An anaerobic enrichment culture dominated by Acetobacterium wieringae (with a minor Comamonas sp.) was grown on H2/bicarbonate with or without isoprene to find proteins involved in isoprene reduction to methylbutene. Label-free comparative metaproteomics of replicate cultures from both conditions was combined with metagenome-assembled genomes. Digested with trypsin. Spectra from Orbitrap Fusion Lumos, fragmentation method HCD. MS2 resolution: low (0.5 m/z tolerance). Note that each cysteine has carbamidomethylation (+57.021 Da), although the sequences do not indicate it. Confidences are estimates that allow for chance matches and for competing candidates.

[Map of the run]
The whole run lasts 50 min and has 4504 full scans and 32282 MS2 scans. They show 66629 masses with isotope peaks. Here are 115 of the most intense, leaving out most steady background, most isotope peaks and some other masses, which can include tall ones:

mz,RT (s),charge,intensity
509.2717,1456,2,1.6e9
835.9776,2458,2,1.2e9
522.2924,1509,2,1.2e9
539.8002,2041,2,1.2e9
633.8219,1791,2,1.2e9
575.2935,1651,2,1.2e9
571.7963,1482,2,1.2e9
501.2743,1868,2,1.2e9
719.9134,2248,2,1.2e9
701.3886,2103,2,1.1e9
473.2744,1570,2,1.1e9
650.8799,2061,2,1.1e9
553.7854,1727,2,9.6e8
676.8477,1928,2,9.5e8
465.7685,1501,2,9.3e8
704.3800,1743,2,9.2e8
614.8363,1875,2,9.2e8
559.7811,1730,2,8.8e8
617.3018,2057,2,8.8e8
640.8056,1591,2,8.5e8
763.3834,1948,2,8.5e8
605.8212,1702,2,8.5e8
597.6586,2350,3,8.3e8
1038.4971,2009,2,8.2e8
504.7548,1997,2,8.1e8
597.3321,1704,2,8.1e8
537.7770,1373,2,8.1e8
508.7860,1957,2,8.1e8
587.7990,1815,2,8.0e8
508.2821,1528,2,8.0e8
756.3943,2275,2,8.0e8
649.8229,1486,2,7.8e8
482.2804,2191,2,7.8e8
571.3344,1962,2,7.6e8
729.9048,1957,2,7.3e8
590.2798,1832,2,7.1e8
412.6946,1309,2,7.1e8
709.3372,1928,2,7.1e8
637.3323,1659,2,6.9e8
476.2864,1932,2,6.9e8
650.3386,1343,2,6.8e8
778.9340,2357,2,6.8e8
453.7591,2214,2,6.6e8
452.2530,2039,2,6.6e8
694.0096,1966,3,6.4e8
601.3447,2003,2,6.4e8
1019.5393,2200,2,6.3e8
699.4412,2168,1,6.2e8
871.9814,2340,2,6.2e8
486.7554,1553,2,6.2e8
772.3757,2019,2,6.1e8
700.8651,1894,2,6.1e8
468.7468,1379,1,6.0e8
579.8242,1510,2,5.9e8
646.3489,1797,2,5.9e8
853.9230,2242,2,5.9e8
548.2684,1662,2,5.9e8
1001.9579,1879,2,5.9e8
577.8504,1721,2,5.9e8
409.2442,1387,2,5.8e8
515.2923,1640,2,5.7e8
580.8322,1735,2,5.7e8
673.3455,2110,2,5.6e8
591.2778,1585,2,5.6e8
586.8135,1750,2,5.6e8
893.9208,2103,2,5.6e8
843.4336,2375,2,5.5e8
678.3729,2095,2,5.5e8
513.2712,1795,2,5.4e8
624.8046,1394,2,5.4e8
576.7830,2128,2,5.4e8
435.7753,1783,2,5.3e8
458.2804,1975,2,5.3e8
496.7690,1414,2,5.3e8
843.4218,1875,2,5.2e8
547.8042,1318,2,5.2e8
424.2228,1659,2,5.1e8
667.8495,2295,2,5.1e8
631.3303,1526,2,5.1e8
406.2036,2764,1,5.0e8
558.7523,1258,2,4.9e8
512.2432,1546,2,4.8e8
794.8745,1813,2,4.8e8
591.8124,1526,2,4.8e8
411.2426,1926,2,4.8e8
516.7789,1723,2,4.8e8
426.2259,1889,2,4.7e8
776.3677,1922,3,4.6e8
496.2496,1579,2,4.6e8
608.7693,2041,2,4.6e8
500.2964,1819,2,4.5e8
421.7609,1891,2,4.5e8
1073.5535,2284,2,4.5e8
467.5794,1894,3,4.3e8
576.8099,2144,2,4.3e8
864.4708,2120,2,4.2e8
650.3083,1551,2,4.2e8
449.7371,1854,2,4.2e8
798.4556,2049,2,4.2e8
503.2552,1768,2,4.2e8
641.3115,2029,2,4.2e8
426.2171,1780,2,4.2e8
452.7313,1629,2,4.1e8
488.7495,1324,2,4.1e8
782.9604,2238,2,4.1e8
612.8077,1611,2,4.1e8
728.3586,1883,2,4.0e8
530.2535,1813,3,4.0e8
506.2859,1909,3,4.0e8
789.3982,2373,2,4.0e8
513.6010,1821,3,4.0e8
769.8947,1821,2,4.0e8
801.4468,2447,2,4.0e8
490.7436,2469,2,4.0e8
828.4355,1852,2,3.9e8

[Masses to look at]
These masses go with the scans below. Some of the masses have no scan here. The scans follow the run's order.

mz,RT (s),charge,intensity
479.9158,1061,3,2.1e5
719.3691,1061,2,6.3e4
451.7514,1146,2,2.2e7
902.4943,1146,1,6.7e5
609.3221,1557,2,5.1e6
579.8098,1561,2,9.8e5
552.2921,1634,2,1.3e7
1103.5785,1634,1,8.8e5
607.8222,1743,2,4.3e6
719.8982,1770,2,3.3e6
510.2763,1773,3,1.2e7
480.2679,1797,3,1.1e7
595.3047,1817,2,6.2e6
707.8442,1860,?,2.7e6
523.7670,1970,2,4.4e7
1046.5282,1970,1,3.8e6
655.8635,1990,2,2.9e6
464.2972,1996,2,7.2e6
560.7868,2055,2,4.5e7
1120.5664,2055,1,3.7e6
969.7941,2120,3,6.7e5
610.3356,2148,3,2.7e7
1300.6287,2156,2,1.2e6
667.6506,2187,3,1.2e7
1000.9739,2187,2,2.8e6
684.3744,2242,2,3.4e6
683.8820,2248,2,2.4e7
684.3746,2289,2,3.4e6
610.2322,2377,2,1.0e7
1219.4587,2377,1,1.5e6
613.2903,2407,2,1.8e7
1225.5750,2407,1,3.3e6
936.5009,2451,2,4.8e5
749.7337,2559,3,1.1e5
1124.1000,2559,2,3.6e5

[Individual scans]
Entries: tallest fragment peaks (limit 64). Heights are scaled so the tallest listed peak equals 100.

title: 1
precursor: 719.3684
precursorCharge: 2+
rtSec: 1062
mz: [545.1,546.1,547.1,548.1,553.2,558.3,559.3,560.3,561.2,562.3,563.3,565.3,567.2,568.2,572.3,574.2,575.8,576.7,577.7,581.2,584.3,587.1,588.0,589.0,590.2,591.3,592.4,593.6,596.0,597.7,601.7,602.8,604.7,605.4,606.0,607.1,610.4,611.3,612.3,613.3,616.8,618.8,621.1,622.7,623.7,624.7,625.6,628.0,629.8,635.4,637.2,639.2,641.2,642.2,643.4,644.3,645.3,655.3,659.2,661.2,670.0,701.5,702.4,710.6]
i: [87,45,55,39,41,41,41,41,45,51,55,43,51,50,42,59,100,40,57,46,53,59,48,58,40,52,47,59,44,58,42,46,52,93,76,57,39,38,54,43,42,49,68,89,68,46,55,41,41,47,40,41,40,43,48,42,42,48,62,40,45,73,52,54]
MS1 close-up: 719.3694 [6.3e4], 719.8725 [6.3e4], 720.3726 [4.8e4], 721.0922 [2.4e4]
Possible sequences:
1) VEAEEKENHPKK (prob. 0.85)
Annotated peaks:
m/z 558.3: b5
m/z 710.6: parent-H2O++

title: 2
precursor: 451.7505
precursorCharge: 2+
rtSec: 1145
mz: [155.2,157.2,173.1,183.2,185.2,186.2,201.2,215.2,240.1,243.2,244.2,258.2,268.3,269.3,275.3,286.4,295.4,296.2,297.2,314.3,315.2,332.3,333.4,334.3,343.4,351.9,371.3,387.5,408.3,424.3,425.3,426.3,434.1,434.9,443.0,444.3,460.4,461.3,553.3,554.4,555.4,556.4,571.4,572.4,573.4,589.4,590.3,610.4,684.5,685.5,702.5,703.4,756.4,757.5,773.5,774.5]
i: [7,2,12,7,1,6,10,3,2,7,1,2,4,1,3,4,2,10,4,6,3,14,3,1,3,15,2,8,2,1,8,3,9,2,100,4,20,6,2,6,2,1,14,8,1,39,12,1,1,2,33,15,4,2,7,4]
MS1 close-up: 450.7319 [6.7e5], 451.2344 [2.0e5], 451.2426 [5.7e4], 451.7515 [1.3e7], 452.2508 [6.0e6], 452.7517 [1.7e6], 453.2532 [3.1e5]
Possible sequences:
1) EALEQGKK (prob. 0.99)
Annotated peaks:
m/z 275.3: y2
m/z 332.3: y3
m/z 460.4: y4
m/z 589.4: y5
m/z 295.4: y5++
m/z 702.5: y6
m/z 351.9: y6++
m/z 773.5: y7
m/z 387.5: y7++
m/z 201.2: b2
m/z 258.2: y2-NH3
m/z 183.2: b2-H2O
m/z 296.2: b3-H2O
m/z 425.3: b4-H2O
m/z 553.3: b5-H2O
m/z 554.4: b5-NH3
m/z 610.4: b6-H2O
m/z 173.1: a2
m/z 571.4: b5 or y5-H2O
m/z 443.0: parent-H2O++
m/z 426.3: b4-H2O iso1
m/z 461.3: y4 iso1
m/z 555.4: b5-NH3 iso1
m/z 590.3: y5 iso1
m/z 703.4: y6 iso1
m/z 774.5: y7 iso1

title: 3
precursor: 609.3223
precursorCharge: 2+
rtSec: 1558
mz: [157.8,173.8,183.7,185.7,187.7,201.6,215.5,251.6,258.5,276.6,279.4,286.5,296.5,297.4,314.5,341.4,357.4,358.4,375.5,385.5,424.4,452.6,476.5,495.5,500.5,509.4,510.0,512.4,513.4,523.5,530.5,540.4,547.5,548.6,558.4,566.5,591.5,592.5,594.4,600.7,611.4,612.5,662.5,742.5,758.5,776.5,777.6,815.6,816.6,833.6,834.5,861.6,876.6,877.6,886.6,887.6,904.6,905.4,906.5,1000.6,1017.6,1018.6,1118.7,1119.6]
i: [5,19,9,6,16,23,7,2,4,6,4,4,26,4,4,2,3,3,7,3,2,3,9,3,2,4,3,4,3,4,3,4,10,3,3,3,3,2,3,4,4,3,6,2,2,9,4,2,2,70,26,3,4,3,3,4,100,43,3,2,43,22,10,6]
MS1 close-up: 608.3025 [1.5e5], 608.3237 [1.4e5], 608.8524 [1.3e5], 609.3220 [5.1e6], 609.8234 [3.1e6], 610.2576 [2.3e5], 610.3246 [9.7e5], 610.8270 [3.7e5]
Possible sequences:
1) VTIAGNDATVEK (prob. 0.99)
Annotated peaks:
m/z 375.5: y3
m/z 476.5: y4
m/z 547.5: y5
m/z 662.5: y6
m/z 776.5: y7
m/z 833.6: y8
m/z 904.6: y9
m/z 1017.6: y10
m/z 1118.7: y11
m/z 201.6: b2
m/z 314.5: b3
m/z 385.5: b4
m/z 742.5: b8
m/z 358.4: y3-NH3
m/z 530.5: y5-NH3
m/z 758.5: y7-H2O
m/z 816.6: y8-NH3
m/z 886.6: y9-H2O
m/z 887.6: y9-NH3
m/z 296.5: b3-H2O
m/z 424.4: b5-H2O
m/z 286.5: a3
m/z 548.6: y5 iso1
m/z 777.6: y7 iso1
m/z 834.5: y8 iso1
m/z 905.4: y9 iso1
m/z 1018.6: y10 iso1
m/z 1119.6: y11 iso1

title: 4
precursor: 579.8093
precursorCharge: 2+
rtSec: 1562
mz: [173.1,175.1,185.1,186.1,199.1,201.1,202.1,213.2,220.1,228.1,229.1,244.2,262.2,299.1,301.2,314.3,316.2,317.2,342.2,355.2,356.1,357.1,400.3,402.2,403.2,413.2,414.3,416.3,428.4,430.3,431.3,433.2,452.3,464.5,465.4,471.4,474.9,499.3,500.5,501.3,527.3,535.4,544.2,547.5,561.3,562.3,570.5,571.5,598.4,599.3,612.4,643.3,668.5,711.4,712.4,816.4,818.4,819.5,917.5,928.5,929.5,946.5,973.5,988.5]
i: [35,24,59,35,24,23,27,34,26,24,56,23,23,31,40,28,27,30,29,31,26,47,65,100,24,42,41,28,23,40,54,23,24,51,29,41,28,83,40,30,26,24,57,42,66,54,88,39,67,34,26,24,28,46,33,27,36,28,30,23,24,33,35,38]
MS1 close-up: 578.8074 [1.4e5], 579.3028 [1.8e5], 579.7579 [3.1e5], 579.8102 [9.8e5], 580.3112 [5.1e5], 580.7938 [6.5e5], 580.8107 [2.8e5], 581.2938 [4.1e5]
Possible sequences:
1) GKDVVVINNSN (prob. 0.99)
Annotated peaks:
m/z 220.1: y2
m/z 561.3: y5
m/z 973.5: y9
m/z 301.2: b3
m/z 400.3: b4
m/z 499.3: b5
m/z 598.4: b6
m/z 711.4: b7
m/z 202.1: y2-H2O
m/z 316.2: y3-H2O
m/z 317.2: y3-NH3
m/z 599.3: b6 iso1

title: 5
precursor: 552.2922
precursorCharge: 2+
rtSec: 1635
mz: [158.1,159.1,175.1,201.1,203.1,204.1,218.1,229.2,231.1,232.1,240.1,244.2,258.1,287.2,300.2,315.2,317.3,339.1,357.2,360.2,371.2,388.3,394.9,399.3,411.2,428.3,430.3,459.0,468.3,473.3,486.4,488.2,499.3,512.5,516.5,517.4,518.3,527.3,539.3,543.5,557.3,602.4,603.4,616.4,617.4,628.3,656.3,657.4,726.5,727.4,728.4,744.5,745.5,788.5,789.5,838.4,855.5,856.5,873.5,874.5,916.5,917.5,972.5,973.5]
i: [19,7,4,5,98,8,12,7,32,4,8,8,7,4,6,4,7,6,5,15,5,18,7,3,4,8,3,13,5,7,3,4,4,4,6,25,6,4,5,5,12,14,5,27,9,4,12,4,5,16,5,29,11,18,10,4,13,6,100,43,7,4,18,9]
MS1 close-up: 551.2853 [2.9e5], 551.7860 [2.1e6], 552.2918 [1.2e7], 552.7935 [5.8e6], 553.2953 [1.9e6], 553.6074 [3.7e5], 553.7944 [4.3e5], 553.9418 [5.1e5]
Possible sequences:
1) MVEQVEAVAK (prob. 0.99)
Annotated peaks:
m/z 218.1: y2
m/z 317.3: y3
m/z 388.3: y4
m/z 517.4: y5
m/z 616.4: y6
m/z 744.5: y7
m/z 873.5: y8
m/z 972.5: y9
m/z 231.1: b2
m/z 360.2: b3
m/z 488.2: b4
m/z 201.1: y2-NH3
m/z 371.2: y4-NH3
m/z 499.3: y5-H2O
m/z 726.5: y7-H2O
m/z 727.4: y7-NH3
m/z 855.5: y8-H2O
m/z 203.1: a2
m/z 518.3: y5 iso1
m/z 617.4: y6 iso1
m/z 728.4: y7-NH3 iso1
m/z 745.5: y7 iso1
m/z 874.5: y8 iso1
m/z 973.5: y9 iso1

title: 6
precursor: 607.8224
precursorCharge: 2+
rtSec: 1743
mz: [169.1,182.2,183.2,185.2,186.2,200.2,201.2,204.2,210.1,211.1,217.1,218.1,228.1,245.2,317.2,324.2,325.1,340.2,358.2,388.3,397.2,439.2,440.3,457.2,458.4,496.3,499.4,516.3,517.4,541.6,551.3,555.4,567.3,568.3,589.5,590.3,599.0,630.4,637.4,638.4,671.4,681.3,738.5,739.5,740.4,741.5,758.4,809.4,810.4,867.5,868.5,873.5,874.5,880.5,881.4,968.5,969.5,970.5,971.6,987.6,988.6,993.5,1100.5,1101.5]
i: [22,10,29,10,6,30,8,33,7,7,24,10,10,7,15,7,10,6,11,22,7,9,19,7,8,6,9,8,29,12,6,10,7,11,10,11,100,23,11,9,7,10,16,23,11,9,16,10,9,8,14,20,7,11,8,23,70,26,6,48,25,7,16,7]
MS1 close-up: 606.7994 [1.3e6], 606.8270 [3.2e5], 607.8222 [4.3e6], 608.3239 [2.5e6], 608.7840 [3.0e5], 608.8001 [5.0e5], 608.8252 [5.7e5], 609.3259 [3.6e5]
Possible sequences:
1) QVNDQIEALGK (prob. 0.99)
Annotated peaks:
m/z 204.2: y2
m/z 317.2: y3
m/z 388.3: y4
m/z 517.4: y5
m/z 630.4: y6
m/z 758.4: y7
m/z 873.5: y8
m/z 987.6: y9
m/z 228.1: b2
m/z 457.2: b4
m/z 499.4: y5-H2O
m/z 969.5: y9-H2O
m/z 210.1: b2-H2O
m/z 211.1: b2-NH3
m/z 324.2: b3-H2O
m/z 325.1: b3-NH3
m/z 439.2: b4-H2O
m/z 440.3: b4-NH3
m/z 567.3: b5-H2O
m/z 568.3: b5-NH3
m/z 681.3: b6-NH3
m/z 809.4: b7-H2O
m/z 880.5: b8-H2O
m/z 993.5: b9-H2O
m/z 200.2: a2
m/z 599.0: parent-H2O++
m/z 874.5: y8 iso1
m/z 988.6: y9 iso1

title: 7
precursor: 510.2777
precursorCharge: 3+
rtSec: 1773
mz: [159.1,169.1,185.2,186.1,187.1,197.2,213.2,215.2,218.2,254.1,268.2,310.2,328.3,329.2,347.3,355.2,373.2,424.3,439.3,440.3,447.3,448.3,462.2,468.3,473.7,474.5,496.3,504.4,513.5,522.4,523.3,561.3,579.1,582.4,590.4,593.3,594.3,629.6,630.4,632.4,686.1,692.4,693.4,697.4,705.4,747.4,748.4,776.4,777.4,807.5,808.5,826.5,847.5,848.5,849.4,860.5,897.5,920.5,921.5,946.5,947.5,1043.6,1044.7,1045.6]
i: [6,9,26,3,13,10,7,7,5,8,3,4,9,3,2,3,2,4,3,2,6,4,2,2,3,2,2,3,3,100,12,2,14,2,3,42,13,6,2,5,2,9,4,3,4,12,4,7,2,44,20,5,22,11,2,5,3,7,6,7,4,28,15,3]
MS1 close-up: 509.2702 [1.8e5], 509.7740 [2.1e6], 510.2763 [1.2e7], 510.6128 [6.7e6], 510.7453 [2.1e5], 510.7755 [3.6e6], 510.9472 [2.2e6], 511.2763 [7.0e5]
Possible sequences:
1) GTITIPVAADKDEAK (prob. 0.99)
Annotated peaks:
m/z 218.2: y2
m/z 347.3: y3
m/z 462.2: y4
m/z 590.4: y5
m/z 705.4: y6
m/z 776.4: y7
m/z 847.5: y8
m/z 424.3: y8++
m/z 946.5: y9
m/z 1043.6: y10
m/z 522.4: y10++
m/z 579.1: y11++
m/z 629.6: y12++
m/z 686.1: y13++
m/z 159.1: b2
m/z 373.2: b4
m/z 187.1: b4++
m/z 254.1: b3-H2O
m/z 355.2: b4-H2O
m/z 468.3: b5-H2O
m/z 777.4: y7 iso1
m/z 848.5: y8 iso1
m/z 947.5: y9 iso1
m/z 1044.7: y10 iso1

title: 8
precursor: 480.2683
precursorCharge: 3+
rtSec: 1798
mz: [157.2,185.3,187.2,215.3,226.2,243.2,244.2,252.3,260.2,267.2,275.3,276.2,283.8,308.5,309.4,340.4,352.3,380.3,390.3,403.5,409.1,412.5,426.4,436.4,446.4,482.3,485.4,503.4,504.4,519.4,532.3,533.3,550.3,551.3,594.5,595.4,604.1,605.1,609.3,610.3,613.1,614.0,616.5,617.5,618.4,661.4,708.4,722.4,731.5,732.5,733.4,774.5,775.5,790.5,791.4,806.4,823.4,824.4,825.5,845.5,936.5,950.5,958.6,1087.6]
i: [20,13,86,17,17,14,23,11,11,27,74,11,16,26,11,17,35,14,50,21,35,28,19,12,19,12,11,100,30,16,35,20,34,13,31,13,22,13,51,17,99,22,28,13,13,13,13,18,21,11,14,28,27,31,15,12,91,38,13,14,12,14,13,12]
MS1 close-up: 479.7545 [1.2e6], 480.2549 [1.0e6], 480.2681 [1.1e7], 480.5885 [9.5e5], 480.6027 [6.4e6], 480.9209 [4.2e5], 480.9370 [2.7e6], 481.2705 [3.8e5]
Possible sequences:
1) TIHEINDLLDKK (prob. 0.99)
Annotated peaks:
m/z 275.3: y2
m/z 390.3: y3
m/z 503.4: y4
m/z 252.3: y4++
m/z 616.5: y5
m/z 731.5: y6
m/z 845.5: y7
m/z 958.6: y8
m/z 1087.6: y9
m/z 613.1: y10++
m/z 409.1: y10+++
m/z 215.3: b2
m/z 352.3: b3
m/z 594.5: b5
m/z 708.4: b6
m/z 823.4: b7
m/z 412.5: b7++
m/z 936.5: b8
m/z 485.4: y4-H2O
m/z 187.2: a2
m/z 504.4: y4 iso1
m/z 595.4: b5 iso1
m/z 617.5: y5 iso1
m/z 732.5: y6 iso1
m/z 824.4: b7 iso1

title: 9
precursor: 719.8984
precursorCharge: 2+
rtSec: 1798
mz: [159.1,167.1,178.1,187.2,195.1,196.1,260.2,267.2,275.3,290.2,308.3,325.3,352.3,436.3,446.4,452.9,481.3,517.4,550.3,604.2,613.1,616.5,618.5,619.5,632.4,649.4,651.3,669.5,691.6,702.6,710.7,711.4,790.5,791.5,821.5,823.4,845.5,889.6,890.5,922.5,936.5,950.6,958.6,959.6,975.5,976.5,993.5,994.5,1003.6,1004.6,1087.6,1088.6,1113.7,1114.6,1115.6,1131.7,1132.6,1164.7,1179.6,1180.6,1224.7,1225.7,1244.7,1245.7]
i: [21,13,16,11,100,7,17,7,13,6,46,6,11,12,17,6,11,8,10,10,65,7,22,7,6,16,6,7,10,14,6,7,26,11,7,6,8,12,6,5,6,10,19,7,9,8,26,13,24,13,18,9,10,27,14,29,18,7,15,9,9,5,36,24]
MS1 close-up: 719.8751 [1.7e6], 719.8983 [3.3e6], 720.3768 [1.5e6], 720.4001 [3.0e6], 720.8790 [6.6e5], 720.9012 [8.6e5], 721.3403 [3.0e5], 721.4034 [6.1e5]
The same neutral mass as scan 8, in a different charge state and at about the same time. Recurring here: scan 8's b7, b8, y2, y5, y7, y8, y9 and y10++.
Possible sequences:
1) TIHEINDLLDKK (prob. 0.99)
Annotated peaks:
m/z 275.3: y2
m/z 616.5: y5
m/z 845.5: y7
m/z 958.6: y8
m/z 1087.6: y9
m/z 1224.7: y10
m/z 613.1: y10++
m/z 669.5: y11++
m/z 352.3: b3
m/z 481.3: b4
m/z 823.4: b7
m/z 936.5: b8
m/z 1164.7: b10
m/z 187.2: a2
m/z 959.6: y8 iso1
m/z 1088.6: y9 iso1
m/z 1225.7: y10 iso1

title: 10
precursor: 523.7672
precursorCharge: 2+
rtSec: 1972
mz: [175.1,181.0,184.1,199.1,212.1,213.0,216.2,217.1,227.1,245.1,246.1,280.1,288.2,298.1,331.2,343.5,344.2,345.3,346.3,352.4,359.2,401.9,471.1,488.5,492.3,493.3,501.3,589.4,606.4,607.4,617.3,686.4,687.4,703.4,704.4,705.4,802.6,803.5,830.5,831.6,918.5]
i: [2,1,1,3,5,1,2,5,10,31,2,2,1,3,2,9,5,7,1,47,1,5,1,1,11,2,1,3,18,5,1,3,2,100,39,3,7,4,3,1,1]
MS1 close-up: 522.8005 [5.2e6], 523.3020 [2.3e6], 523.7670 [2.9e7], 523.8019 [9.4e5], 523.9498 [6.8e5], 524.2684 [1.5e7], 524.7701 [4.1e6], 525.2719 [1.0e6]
Possible sequences:
1) EDVPNFGLR (prob. 0.99)
Annotated peaks:
m/z 175.1: y1
m/z 288.2: y2
m/z 345.3: y3
m/z 492.3: y4
m/z 606.4: y5
m/z 703.4: y6
m/z 352.4: y6++
m/z 802.6: y7
m/z 401.9: y7++
m/z 245.1: b2
m/z 344.2: b3
m/z 589.4: y5-NH3
m/z 686.4: y6-NH3
m/z 227.1: b2-H2O
m/z 217.1: a2
m/z 493.3: y4 iso1
m/z 607.4: y5 iso1
m/z 704.4: y6 iso1
m/z 803.5: y7 iso1

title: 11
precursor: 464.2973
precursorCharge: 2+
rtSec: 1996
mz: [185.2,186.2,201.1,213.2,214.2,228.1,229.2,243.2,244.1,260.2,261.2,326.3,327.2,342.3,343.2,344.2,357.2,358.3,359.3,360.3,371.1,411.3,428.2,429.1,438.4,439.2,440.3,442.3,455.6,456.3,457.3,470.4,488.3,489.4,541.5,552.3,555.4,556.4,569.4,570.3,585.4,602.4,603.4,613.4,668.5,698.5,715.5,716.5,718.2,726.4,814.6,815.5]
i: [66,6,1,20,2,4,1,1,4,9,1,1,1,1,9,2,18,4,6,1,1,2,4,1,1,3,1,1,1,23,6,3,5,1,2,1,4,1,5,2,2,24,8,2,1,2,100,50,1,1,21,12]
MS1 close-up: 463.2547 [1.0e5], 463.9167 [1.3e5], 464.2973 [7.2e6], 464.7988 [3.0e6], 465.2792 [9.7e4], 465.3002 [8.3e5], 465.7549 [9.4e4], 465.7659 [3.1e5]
Possible sequences:
1) LVINEVIK (prob. 0.95)
Annotated peaks:
m/z 260.2: y2
m/z 359.3: y3
m/z 488.3: y4
m/z 602.4: y5
m/z 715.5: y6
m/z 814.6: y7
m/z 213.2: b2
m/z 569.4: b5
m/z 470.4: y4-H2O
m/z 585.4: y5-NH3
m/z 185.2: a2
m/z 456.3: parent-NH3++
m/z 360.3: y3 iso1
m/z 489.4: y4 iso1
m/z 570.3: b5 iso1
m/z 603.4: y5 iso1
m/z 716.5: y6 iso1
m/z 815.5: y7 iso1

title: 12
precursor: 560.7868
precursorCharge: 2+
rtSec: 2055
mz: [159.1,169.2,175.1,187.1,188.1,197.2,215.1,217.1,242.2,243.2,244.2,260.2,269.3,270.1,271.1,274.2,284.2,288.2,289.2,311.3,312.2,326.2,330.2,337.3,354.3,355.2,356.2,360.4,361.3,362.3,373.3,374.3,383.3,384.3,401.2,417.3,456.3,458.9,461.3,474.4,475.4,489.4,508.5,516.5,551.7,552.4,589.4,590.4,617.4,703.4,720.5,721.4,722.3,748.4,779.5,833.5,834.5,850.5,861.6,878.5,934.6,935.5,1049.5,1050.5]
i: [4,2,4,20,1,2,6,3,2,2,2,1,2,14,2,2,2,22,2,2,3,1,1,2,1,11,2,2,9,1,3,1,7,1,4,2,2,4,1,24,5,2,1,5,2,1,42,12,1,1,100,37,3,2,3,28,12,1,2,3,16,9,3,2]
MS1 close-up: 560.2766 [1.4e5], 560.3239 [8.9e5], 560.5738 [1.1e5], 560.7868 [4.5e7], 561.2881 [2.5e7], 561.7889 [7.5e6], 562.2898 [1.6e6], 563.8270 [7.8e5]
Possible sequences:
1) ADTLMDLSVR (prob. 0.99)
Annotated peaks:
m/z 175.1: y1
m/z 274.2: y2
m/z 361.3: y3
m/z 474.4: y4
m/z 589.4: y5
m/z 720.5: y6
m/z 833.5: y7
m/z 934.6: y8
m/z 1049.5: y9
m/z 187.1: b2
m/z 288.2: b3
m/z 401.2: b4
m/z 458.9: y8-H2O++
m/z 169.2: b2-H2O
m/z 270.1: b3-H2O
m/z 383.3: b4-H2O
m/z 159.1: a2
m/z 373.3: a4
m/z 362.3: y3 iso1
m/z 384.3: b4-H2O iso1
m/z 475.4: y4 iso1
m/z 590.4: y5 iso1
m/z 721.4: y6 iso1
m/z 834.5: y7 iso1
m/z 935.5: y8 iso1
m/z 1050.5: y9 iso1

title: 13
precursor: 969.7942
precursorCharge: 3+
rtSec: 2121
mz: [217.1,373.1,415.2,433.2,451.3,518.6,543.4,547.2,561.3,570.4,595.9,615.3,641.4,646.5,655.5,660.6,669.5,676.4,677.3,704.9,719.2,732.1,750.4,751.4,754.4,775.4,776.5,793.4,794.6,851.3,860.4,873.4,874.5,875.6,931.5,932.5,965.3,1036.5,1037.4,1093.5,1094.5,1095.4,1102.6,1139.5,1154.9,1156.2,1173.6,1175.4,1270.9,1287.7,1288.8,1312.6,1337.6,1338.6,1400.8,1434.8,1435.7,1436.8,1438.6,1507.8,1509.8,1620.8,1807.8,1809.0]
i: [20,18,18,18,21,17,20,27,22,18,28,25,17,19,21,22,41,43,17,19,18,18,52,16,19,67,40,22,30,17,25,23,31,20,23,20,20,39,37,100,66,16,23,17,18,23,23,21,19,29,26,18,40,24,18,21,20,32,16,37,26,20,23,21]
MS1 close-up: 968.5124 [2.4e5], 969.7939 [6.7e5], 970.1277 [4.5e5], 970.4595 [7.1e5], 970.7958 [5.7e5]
Possible sequences:
1) HGFDGTSGNYGPFVAINANNVVDQTGQK (prob. 0.99)
Annotated peaks:
m/z 433.2: y4
m/z 217.1: y4++
m/z 561.3: y5
m/z 676.4: y6
m/z 775.4: y7
m/z 874.5: y8
m/z 1102.6: y10
m/z 1173.6: y11
m/z 1287.7: y12
m/z 1400.8: y13
m/z 615.3: b6
m/z 873.4: b9
m/z 1036.5: b10
m/z 1093.5: b11
m/z 595.9: b12++
m/z 1337.6: b13
m/z 669.5: b13++
m/z 1436.8: b14
m/z 719.2: b14++
m/z 1507.8: b15
m/z 754.4: b15++
m/z 1620.8: b16
m/z 543.4: y5-H2O
m/z 677.3: y6 iso1
m/z 776.5: y7 iso1
m/z 875.6: y8 iso1
m/z 1094.5: b11 iso1
m/z 1338.6: b13 iso1

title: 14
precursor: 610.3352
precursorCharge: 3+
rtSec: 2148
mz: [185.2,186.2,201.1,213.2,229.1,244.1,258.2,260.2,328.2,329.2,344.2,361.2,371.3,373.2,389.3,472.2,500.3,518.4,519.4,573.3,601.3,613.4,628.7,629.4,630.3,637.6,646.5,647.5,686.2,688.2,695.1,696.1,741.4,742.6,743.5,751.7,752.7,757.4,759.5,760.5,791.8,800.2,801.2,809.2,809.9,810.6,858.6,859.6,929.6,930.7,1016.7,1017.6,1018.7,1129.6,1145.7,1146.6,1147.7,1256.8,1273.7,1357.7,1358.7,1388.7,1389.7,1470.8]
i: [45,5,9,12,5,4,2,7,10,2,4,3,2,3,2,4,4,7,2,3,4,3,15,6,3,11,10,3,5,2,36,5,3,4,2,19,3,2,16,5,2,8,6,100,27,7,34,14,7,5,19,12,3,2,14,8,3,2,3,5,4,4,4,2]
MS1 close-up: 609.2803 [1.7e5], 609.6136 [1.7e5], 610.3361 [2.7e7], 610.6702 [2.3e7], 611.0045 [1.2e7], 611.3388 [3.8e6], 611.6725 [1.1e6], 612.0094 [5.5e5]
Possible sequences:
1) LVDLDQESAVLKEELK (prob. 0.99)
Annotated peaks:
m/z 260.2: y2
m/z 389.3: y3
m/z 518.4: y4
m/z 646.5: y5
m/z 759.5: y6
m/z 929.6: y8
m/z 1016.7: y9
m/z 1145.7: y10
m/z 573.3: y10++
m/z 1273.7: y11
m/z 637.6: y11++
m/z 1388.7: y12
m/z 695.1: y12++
m/z 751.7: y13++
m/z 809.2: y14++
m/z 213.2: b2
m/z 328.2: b3
m/z 371.3: y3-H2O
m/z 629.4: y5-NH3
m/z 741.4: y6-H2O
m/z 1256.8: y11-NH3
m/z 800.2: y14-H2O++
m/z 185.2: a2
m/z 628.7: y11-H2O++ or y11-NH3++
m/z 858.6: y7 or y15++
m/z 519.4: y4 iso1
m/z 630.3: y5-NH3 iso1
m/z 760.5: y6 iso1
m/z 930.7: y8 iso1
m/z 1017.6: y9 iso1
m/z 1146.6: y10 iso1
m/z 1389.7: y12 iso1

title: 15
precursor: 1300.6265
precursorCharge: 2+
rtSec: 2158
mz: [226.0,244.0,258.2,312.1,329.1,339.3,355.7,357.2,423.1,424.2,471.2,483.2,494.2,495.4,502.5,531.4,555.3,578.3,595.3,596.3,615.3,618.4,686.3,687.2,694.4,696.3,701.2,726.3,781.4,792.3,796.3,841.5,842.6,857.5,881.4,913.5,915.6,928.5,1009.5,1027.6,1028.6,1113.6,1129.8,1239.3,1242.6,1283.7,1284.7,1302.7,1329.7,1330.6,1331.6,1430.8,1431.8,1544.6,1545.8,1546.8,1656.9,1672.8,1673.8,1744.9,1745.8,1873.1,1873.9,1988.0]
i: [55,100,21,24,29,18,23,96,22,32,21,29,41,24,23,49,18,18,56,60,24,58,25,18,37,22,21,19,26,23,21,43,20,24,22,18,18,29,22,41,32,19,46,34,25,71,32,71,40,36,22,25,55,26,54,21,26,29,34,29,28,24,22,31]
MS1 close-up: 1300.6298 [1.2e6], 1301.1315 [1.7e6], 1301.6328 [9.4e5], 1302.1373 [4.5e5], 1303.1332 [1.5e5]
Possible sequences:
1) GSVIISGDQAQNTSNTGEFVTAFEK (prob. 0.99)
Annotated peaks:
m/z 494.2: y4
m/z 595.3: y5
m/z 694.4: y6
m/z 841.5: y7
m/z 1027.6: y9
m/z 1242.6: y11
m/z 1329.7: y12
m/z 1430.8: y13
m/z 1672.8: y15
m/z 244.0: b3
m/z 357.2: b4
m/z 857.5: b9
m/z 928.5: b10
m/z 258.2: y2-H2O
m/z 578.3: y5-NH3
m/z 1009.5: y9-H2O
m/z 1113.6: y21-H2O++
m/z 226.0: b3-H2O
m/z 339.3: b4-H2O
m/z 596.3: b7-H2O
m/z 1988.0: b20-H2O
m/z 842.6: y7 iso1
m/z 1028.6: y9 iso1
m/z 1330.6: y12 iso1
m/z 1673.8: y15 iso1

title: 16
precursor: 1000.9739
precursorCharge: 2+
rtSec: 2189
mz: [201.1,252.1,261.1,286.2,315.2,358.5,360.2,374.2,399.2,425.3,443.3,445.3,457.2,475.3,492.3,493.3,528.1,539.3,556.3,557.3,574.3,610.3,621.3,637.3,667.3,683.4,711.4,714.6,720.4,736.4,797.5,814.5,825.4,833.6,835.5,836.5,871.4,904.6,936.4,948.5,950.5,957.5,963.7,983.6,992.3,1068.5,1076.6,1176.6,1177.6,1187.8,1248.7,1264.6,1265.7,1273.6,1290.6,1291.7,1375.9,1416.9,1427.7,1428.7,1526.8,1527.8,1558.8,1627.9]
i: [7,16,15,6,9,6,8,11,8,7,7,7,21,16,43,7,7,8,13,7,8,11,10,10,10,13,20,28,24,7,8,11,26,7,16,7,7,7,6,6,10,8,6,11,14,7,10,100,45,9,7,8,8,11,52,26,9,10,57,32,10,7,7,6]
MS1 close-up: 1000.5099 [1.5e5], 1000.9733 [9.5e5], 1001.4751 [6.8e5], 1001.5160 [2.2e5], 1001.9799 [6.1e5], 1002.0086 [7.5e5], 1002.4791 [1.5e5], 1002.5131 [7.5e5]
Possible sequences:
1) MELTVHNPEDDLDGFIR (prob. 0.99)
Annotated peaks:
m/z 492.3: y4
m/z 720.4: y6
m/z 835.5: y7
m/z 950.5: y8
m/z 1176.6: y10
m/z 1290.6: y11
m/z 1427.7: y12
m/z 714.6: y12++
m/z 1526.8: y13
m/z 1627.9: y14
m/z 814.5: y14++
m/z 261.1: b2
m/z 374.2: b3
m/z 475.3: b4
m/z 574.3: b5
m/z 711.4: b6
m/z 825.4: b7
m/z 1273.6: y11-NH3
m/z 457.2: b4-H2O
m/z 556.3: b5-H2O
m/z 904.6: b8-H2O
m/z 1264.6: b11-NH3
m/z 683.4: a6
m/z 797.5: a7
m/z 992.3: parent-H2O++
m/z 493.3: y4 iso1
m/z 836.5: y7 iso1
m/z 1177.6: y10 iso1
m/z 1265.7: b11-NH3 iso1
m/z 1291.7: y11 iso1
m/z 1428.7: y12 iso1
m/z 1527.8: y13 iso1

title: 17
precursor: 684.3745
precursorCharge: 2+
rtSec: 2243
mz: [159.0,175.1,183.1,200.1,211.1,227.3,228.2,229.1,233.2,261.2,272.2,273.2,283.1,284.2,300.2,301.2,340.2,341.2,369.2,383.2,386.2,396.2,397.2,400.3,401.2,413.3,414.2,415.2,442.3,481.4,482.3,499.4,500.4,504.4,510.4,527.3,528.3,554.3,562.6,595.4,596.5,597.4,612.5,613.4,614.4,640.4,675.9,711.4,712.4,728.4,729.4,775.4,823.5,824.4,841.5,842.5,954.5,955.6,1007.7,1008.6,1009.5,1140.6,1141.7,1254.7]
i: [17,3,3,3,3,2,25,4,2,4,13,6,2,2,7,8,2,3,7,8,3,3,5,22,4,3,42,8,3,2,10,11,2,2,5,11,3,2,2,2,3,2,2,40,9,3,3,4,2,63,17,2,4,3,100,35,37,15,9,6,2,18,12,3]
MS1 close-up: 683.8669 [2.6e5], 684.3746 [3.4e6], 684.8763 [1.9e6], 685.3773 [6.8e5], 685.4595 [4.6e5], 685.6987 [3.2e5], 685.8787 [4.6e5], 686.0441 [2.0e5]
Possible sequences:
1) INWILN[+0.9840]NVPGAR (prob. 0.85)
2) INWILNN[+0.9840]VPGAR (prob. 0.10)
The site of the modification is ambiguous.
Annotated peaks for the leading candidate:
m/z 175.1: y1
m/z 400.3: y4
m/z 499.4: y5
m/z 613.4: y6
m/z 728.4: y7
m/z 841.5: y8
m/z 954.5: y9
m/z 1140.6: y10
m/z 1254.7: y11
m/z 228.2: b2
m/z 414.2: b3
m/z 527.3: b4
m/z 640.4: b5
m/z 383.2: y4-NH3
m/z 481.4: y5-H2O
m/z 482.3: y5-NH3
m/z 711.4: y7-NH3
m/z 823.5: y8-H2O
m/z 211.1: b2-NH3
m/z 396.2: b3-H2O
m/z 397.2: b3-NH3
m/z 510.4: b4-NH3
m/z 200.1: a2
m/z 386.2: a3
m/z 612.5: a5
m/z 159.0: imm(W)
m/z 401.2: y4 iso1
m/z 415.2: b3 iso1
m/z 500.4: y5 iso1
m/z 528.3: b4 iso1
m/z 614.4: y6 iso1
m/z 712.4: y7-NH3 iso1
m/z 729.4: y7 iso1
m/z 842.5: y8 iso1
m/z 955.6: y9 iso1
m/z 1141.7: y10 iso1

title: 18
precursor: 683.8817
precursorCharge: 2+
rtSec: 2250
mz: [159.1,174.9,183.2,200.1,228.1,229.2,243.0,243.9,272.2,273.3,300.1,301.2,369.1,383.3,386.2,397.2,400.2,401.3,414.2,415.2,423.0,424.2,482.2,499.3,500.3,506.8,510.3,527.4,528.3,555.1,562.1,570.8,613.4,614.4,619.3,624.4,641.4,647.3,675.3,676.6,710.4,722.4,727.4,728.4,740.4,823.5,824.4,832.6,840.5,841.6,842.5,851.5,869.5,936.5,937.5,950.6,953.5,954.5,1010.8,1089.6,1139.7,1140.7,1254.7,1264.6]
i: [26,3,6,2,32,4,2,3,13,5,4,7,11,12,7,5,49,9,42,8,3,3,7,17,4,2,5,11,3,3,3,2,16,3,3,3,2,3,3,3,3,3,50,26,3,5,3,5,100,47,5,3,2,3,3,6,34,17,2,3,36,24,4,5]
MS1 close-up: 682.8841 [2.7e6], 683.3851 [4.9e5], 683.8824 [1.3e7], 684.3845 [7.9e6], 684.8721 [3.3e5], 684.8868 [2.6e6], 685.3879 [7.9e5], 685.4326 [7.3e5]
Relative to scan 17, the neutral mass is about 0.99 Da lighter. Recurring here: that scan's b2, b3, b4, y4, y5 and y6.
Possible sequences:
1) INWILNNVPGAR (prob. 0.99)
Annotated peaks:
m/z 400.2: y4
m/z 499.3: y5
m/z 613.4: y6
m/z 727.4: y7
m/z 840.5: y8
m/z 953.5: y9
m/z 1139.7: y10
m/z 228.1: b2
m/z 414.2: b3
m/z 527.4: b4
m/z 383.3: y4-NH3
m/z 482.2: y5-NH3
m/z 710.4: y7-NH3
m/z 823.5: y8-NH3
m/z 936.5: y9-NH3
m/z 397.2: b3-NH3
m/z 510.3: b4-NH3
m/z 851.5: b7-NH3
m/z 950.6: b8-NH3
m/z 200.1: a2
m/z 386.2: a3
m/z 159.1: imm(W)
m/z 401.3: y4 iso1
m/z 415.2: b3 iso1
m/z 500.3: y5 iso1
m/z 528.3: b4 iso1
m/z 614.4: y6 iso1
m/z 728.4: y7 iso1
m/z 841.6: y8 iso1
m/z 954.5: y9 iso1
m/z 1140.7: y10 iso1

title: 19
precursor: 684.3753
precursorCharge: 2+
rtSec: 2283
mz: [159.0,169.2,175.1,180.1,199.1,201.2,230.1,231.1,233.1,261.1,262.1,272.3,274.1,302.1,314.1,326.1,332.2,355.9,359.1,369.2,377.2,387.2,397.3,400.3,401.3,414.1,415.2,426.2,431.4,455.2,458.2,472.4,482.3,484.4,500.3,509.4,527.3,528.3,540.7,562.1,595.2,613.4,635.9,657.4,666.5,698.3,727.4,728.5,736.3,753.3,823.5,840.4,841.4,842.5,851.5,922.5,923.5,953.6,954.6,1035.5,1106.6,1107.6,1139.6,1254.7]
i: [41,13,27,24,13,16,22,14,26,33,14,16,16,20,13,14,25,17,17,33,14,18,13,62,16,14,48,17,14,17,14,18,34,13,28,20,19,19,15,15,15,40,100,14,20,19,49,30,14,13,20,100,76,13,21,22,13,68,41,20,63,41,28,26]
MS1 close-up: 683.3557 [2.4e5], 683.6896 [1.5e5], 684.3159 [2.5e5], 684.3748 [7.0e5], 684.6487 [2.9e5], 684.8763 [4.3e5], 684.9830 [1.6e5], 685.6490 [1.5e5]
Same precursor as scan 17. A modification may sit on another residue here, which would move the fragments between the two sites. The peaks in common include that scan's y1, y4, y6 and y11.
Possible sequences:
1) IN[+0.9840]WILNNVPGAR (prob. 0.98)
Annotated peaks:
m/z 175.1: y1
m/z 400.3: y4
m/z 613.4: y6
m/z 727.4: y7
m/z 840.4: y8
m/z 953.6: y9
m/z 1139.6: y10
m/z 1254.7: y11
m/z 415.2: b3
m/z 528.3: b4
m/z 482.3: y5-NH3
m/z 397.3: b3-H2O
m/z 851.5: b7-H2O
m/z 201.2: a2
m/z 387.2: a3
m/z 500.3: a4
m/z 159.0: imm(W)
m/z 401.3: y4 iso1
m/z 728.5: y7 iso1
m/z 954.6: y9 iso1

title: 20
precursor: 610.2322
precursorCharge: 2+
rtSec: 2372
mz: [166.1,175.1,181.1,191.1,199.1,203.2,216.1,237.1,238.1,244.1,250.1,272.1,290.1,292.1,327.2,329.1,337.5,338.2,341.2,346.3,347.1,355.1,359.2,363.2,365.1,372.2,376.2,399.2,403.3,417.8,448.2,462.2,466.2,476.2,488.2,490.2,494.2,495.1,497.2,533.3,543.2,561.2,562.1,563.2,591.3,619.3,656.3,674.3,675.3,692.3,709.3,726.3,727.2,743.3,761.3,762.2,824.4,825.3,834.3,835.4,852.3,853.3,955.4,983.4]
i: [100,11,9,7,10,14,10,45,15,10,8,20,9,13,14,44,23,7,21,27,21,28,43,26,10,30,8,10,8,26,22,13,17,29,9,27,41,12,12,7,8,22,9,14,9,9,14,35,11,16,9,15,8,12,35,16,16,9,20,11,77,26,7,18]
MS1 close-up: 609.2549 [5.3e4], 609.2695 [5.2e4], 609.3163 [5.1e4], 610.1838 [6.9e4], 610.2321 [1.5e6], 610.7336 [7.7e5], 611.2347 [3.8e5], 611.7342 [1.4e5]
Possible sequences:
1) ECGFPTCMAF (prob. 0.99)
Annotated peaks:
m/z 166.1: y1
m/z 237.1: y2
m/z 726.3: y6
m/z 290.1: b2
m/z 347.1: b3
m/z 494.2: b4
m/z 591.3: b5
m/z 692.3: b6
m/z 852.3: b7
m/z 983.4: b8
m/z 272.1: b2-H2O
m/z 329.1: b3-H2O
m/z 476.2: b4-H2O
m/z 674.3: b6-H2O
m/z 834.3: b7-H2O
m/z 466.2: a4
m/z 824.4: a7
m/z 955.4: a8
m/z 495.1: b4 iso1
m/z 675.3: b6-H2O iso1
m/z 727.2: y6 iso1
m/z 835.4: b7-H2O iso1
m/z 853.3: b7 iso1

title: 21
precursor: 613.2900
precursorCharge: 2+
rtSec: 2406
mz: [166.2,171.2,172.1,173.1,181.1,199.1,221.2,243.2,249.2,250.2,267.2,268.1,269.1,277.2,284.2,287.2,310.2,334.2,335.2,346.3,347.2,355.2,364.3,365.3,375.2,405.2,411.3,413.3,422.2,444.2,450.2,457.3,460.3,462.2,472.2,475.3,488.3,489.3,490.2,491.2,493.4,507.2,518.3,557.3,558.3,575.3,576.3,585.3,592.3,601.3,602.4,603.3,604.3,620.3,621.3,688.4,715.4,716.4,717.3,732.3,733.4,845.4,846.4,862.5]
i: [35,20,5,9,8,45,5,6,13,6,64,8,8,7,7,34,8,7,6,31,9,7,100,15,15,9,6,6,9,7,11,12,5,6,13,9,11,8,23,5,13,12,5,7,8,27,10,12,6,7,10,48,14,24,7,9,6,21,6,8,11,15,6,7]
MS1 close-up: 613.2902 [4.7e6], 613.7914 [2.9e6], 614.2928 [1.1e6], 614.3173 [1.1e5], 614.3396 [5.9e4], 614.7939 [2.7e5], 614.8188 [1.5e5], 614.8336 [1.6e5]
Possible sequences:
1) DGNYGLIEPTF (prob. 0.99)
Annotated peaks:
m/z 166.2: y1
m/z 267.2: y2
m/z 364.3: y3
m/z 493.4: y4
m/z 173.1: b2
m/z 287.2: b3
m/z 450.2: b4
m/z 507.2: b5
m/z 620.3: b6
m/z 733.4: b7
m/z 862.5: b8
m/z 249.2: y2-H2O
m/z 346.3: y3-H2O
m/z 475.3: y4-H2O
m/z 269.1: b3-H2O
m/z 490.2: b5-NH3
m/z 602.4: b6-H2O
m/z 603.3: b6-NH3
m/z 715.4: b7-H2O
m/z 716.4: b7-NH3
m/z 845.4: b8-NH3
m/z 422.2: a4
m/z 592.3: a6
m/z 365.3: y3 iso1
m/z 491.2: b5-NH3 iso1
m/z 621.3: b6 iso1
m/z 717.3: b7-NH3 iso1
m/z 846.4: b8-NH3 iso1

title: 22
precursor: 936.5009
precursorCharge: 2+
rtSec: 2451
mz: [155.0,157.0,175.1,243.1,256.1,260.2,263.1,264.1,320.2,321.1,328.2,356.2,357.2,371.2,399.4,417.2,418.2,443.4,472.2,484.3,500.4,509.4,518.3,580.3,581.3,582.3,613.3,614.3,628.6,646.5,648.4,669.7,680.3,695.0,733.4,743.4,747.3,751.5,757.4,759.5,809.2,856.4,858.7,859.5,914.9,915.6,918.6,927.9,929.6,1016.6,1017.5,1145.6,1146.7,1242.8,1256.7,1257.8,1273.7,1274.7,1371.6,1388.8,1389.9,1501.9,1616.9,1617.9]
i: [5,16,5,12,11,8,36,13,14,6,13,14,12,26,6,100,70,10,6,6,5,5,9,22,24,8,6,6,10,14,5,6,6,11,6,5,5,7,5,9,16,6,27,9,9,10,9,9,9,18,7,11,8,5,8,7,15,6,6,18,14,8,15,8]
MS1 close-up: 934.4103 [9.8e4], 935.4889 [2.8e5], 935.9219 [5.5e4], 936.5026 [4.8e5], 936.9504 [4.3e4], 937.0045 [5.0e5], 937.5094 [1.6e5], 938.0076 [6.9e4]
Relative to scan 14, this peptide measures about 43.00 Da heavier. The peaks in common include scan 14's y8, y9, y10, y11, y12, y12++, y13++ and y14++. Shifted by that mass: scan 14's b2 to 256.1, b3 to 371.2.
Possible sequences:
1) [+43.0058]-LVDLDQESAVLKEELK (prob. 0.75)
Annotated peaks:
m/z 260.2: y2
m/z 518.3: y4
m/z 646.5: y5
m/z 759.5: y6
m/z 929.6: y8
m/z 1016.6: y9
m/z 1145.6: y10
m/z 1273.7: y11
m/z 1388.8: y12
m/z 695.0: y12++
m/z 1501.9: y13
m/z 751.5: y13++
m/z 1616.9: y14
m/z 809.2: y14++
m/z 157.0: b1
m/z 256.1: b2
m/z 371.2: b3
m/z 484.3: b4
m/z 856.4: b7
m/z 243.1: y2-NH3
m/z 1256.7: y11-NH3
m/z 628.6: y11-H2O++
m/z 581.3: b5-H2O
m/z 858.7: y7 or y15++
m/z 927.9: parent-H2O++
m/z 582.3: b5-H2O iso1
m/z 1017.5: y9 iso1
m/z 1146.7: y10 iso1
m/z 1257.8: y11-NH3 iso1
m/z 1274.7: y11 iso1
m/z 1389.9: y12 iso1
m/z 1617.9: y14 iso1

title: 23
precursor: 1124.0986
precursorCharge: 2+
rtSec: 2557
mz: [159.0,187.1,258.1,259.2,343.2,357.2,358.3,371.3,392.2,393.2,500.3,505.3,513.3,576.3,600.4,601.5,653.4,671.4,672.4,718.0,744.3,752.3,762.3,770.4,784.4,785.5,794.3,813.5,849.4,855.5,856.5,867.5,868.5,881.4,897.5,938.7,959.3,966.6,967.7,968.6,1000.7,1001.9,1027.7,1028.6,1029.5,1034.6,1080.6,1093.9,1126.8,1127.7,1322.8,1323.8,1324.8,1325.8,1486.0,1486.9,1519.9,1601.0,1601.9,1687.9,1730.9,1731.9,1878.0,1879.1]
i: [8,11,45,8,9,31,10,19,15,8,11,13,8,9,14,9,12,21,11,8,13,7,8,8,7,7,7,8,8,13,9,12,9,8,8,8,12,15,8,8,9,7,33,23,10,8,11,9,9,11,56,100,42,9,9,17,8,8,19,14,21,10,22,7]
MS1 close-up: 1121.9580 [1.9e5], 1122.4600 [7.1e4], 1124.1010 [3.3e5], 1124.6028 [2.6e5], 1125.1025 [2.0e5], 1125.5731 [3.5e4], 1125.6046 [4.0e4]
Possible sequences:
1) SVALFEDYPVVGDAIASGVPLK (prob. 0.99)
Annotated peaks:
m/z 357.2: y3
m/z 513.3: y5
m/z 600.4: y6
m/z 671.4: y7
m/z 784.4: y8
m/z 855.5: y9
m/z 1027.7: y11
m/z 1126.8: y12
m/z 1322.8: y14
m/z 1486.0: y15
m/z 1601.0: y16
m/z 1080.6: y21++
m/z 187.1: b2
m/z 258.1: b3
m/z 371.3: b4
m/z 762.3: b7
m/z 653.4: y7-H2O
m/z 505.3: y11-H2O++
m/z 500.3: b5-H2O
m/z 744.3: b7-H2O
m/z 159.0: a2
m/z 343.2: a4
m/z 897.5: a8
m/z 358.3: y3 iso1
m/z 672.4: y7 iso1
m/z 1028.6: y11 iso1

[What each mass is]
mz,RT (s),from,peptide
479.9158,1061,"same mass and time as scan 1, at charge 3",VEAEEKENHPKK
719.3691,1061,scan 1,VEAEEKENHPKK
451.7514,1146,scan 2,EALEQGKK
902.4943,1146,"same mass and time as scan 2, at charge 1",EALEQGKK
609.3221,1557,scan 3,VTIAGNDATVEK
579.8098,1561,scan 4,GKDVVVINNSN
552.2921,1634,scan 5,MVEQVEAVAK
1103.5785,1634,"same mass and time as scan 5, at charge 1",MVEQVEAVAK
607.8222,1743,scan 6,QVNDQIEALGK
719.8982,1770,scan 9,TIHEINDLLDKK
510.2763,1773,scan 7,GTITIPVAADKDEAK
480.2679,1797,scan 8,TIHEINDLLDKK
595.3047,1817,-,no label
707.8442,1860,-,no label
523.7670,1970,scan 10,EDVPNFGLR
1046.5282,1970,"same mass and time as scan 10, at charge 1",EDVPNFGLR
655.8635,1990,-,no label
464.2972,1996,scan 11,LVINEVIK
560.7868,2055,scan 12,ADTLMDLSVR
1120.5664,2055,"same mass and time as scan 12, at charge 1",ADTLMDLSVR
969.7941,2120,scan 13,HGFDGTSGNYGPFVAINANNVVDQTGQK
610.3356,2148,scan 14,LVDLDQESAVLKEELK
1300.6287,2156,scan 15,GSVIISGDQAQNTSNTGEFVTAFEK
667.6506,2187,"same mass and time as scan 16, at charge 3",MELTVHNPEDDLDGFIR
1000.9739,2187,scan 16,MELTVHNPEDDLDGFIR
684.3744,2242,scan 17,INWILN[+0.9840]NVPGAR (site uncertain)
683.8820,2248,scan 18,INWILNNVPGAR
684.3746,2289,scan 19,IN[+0.9840]WILNNVPGAR
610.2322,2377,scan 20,ECGFPTCMAF
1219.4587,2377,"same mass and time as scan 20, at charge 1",ECGFPTCMAF
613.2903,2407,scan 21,DGNYGLIEPTF
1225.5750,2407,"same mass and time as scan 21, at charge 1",DGNYGLIEPTF
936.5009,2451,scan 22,[+43.0058]-LVDLDQESAVLKEELK (uncertain)
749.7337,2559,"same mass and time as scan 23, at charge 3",SVALFEDYPVVGDAIASGVPLK
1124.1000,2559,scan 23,SVALFEDYPVVGDAIASGVPLK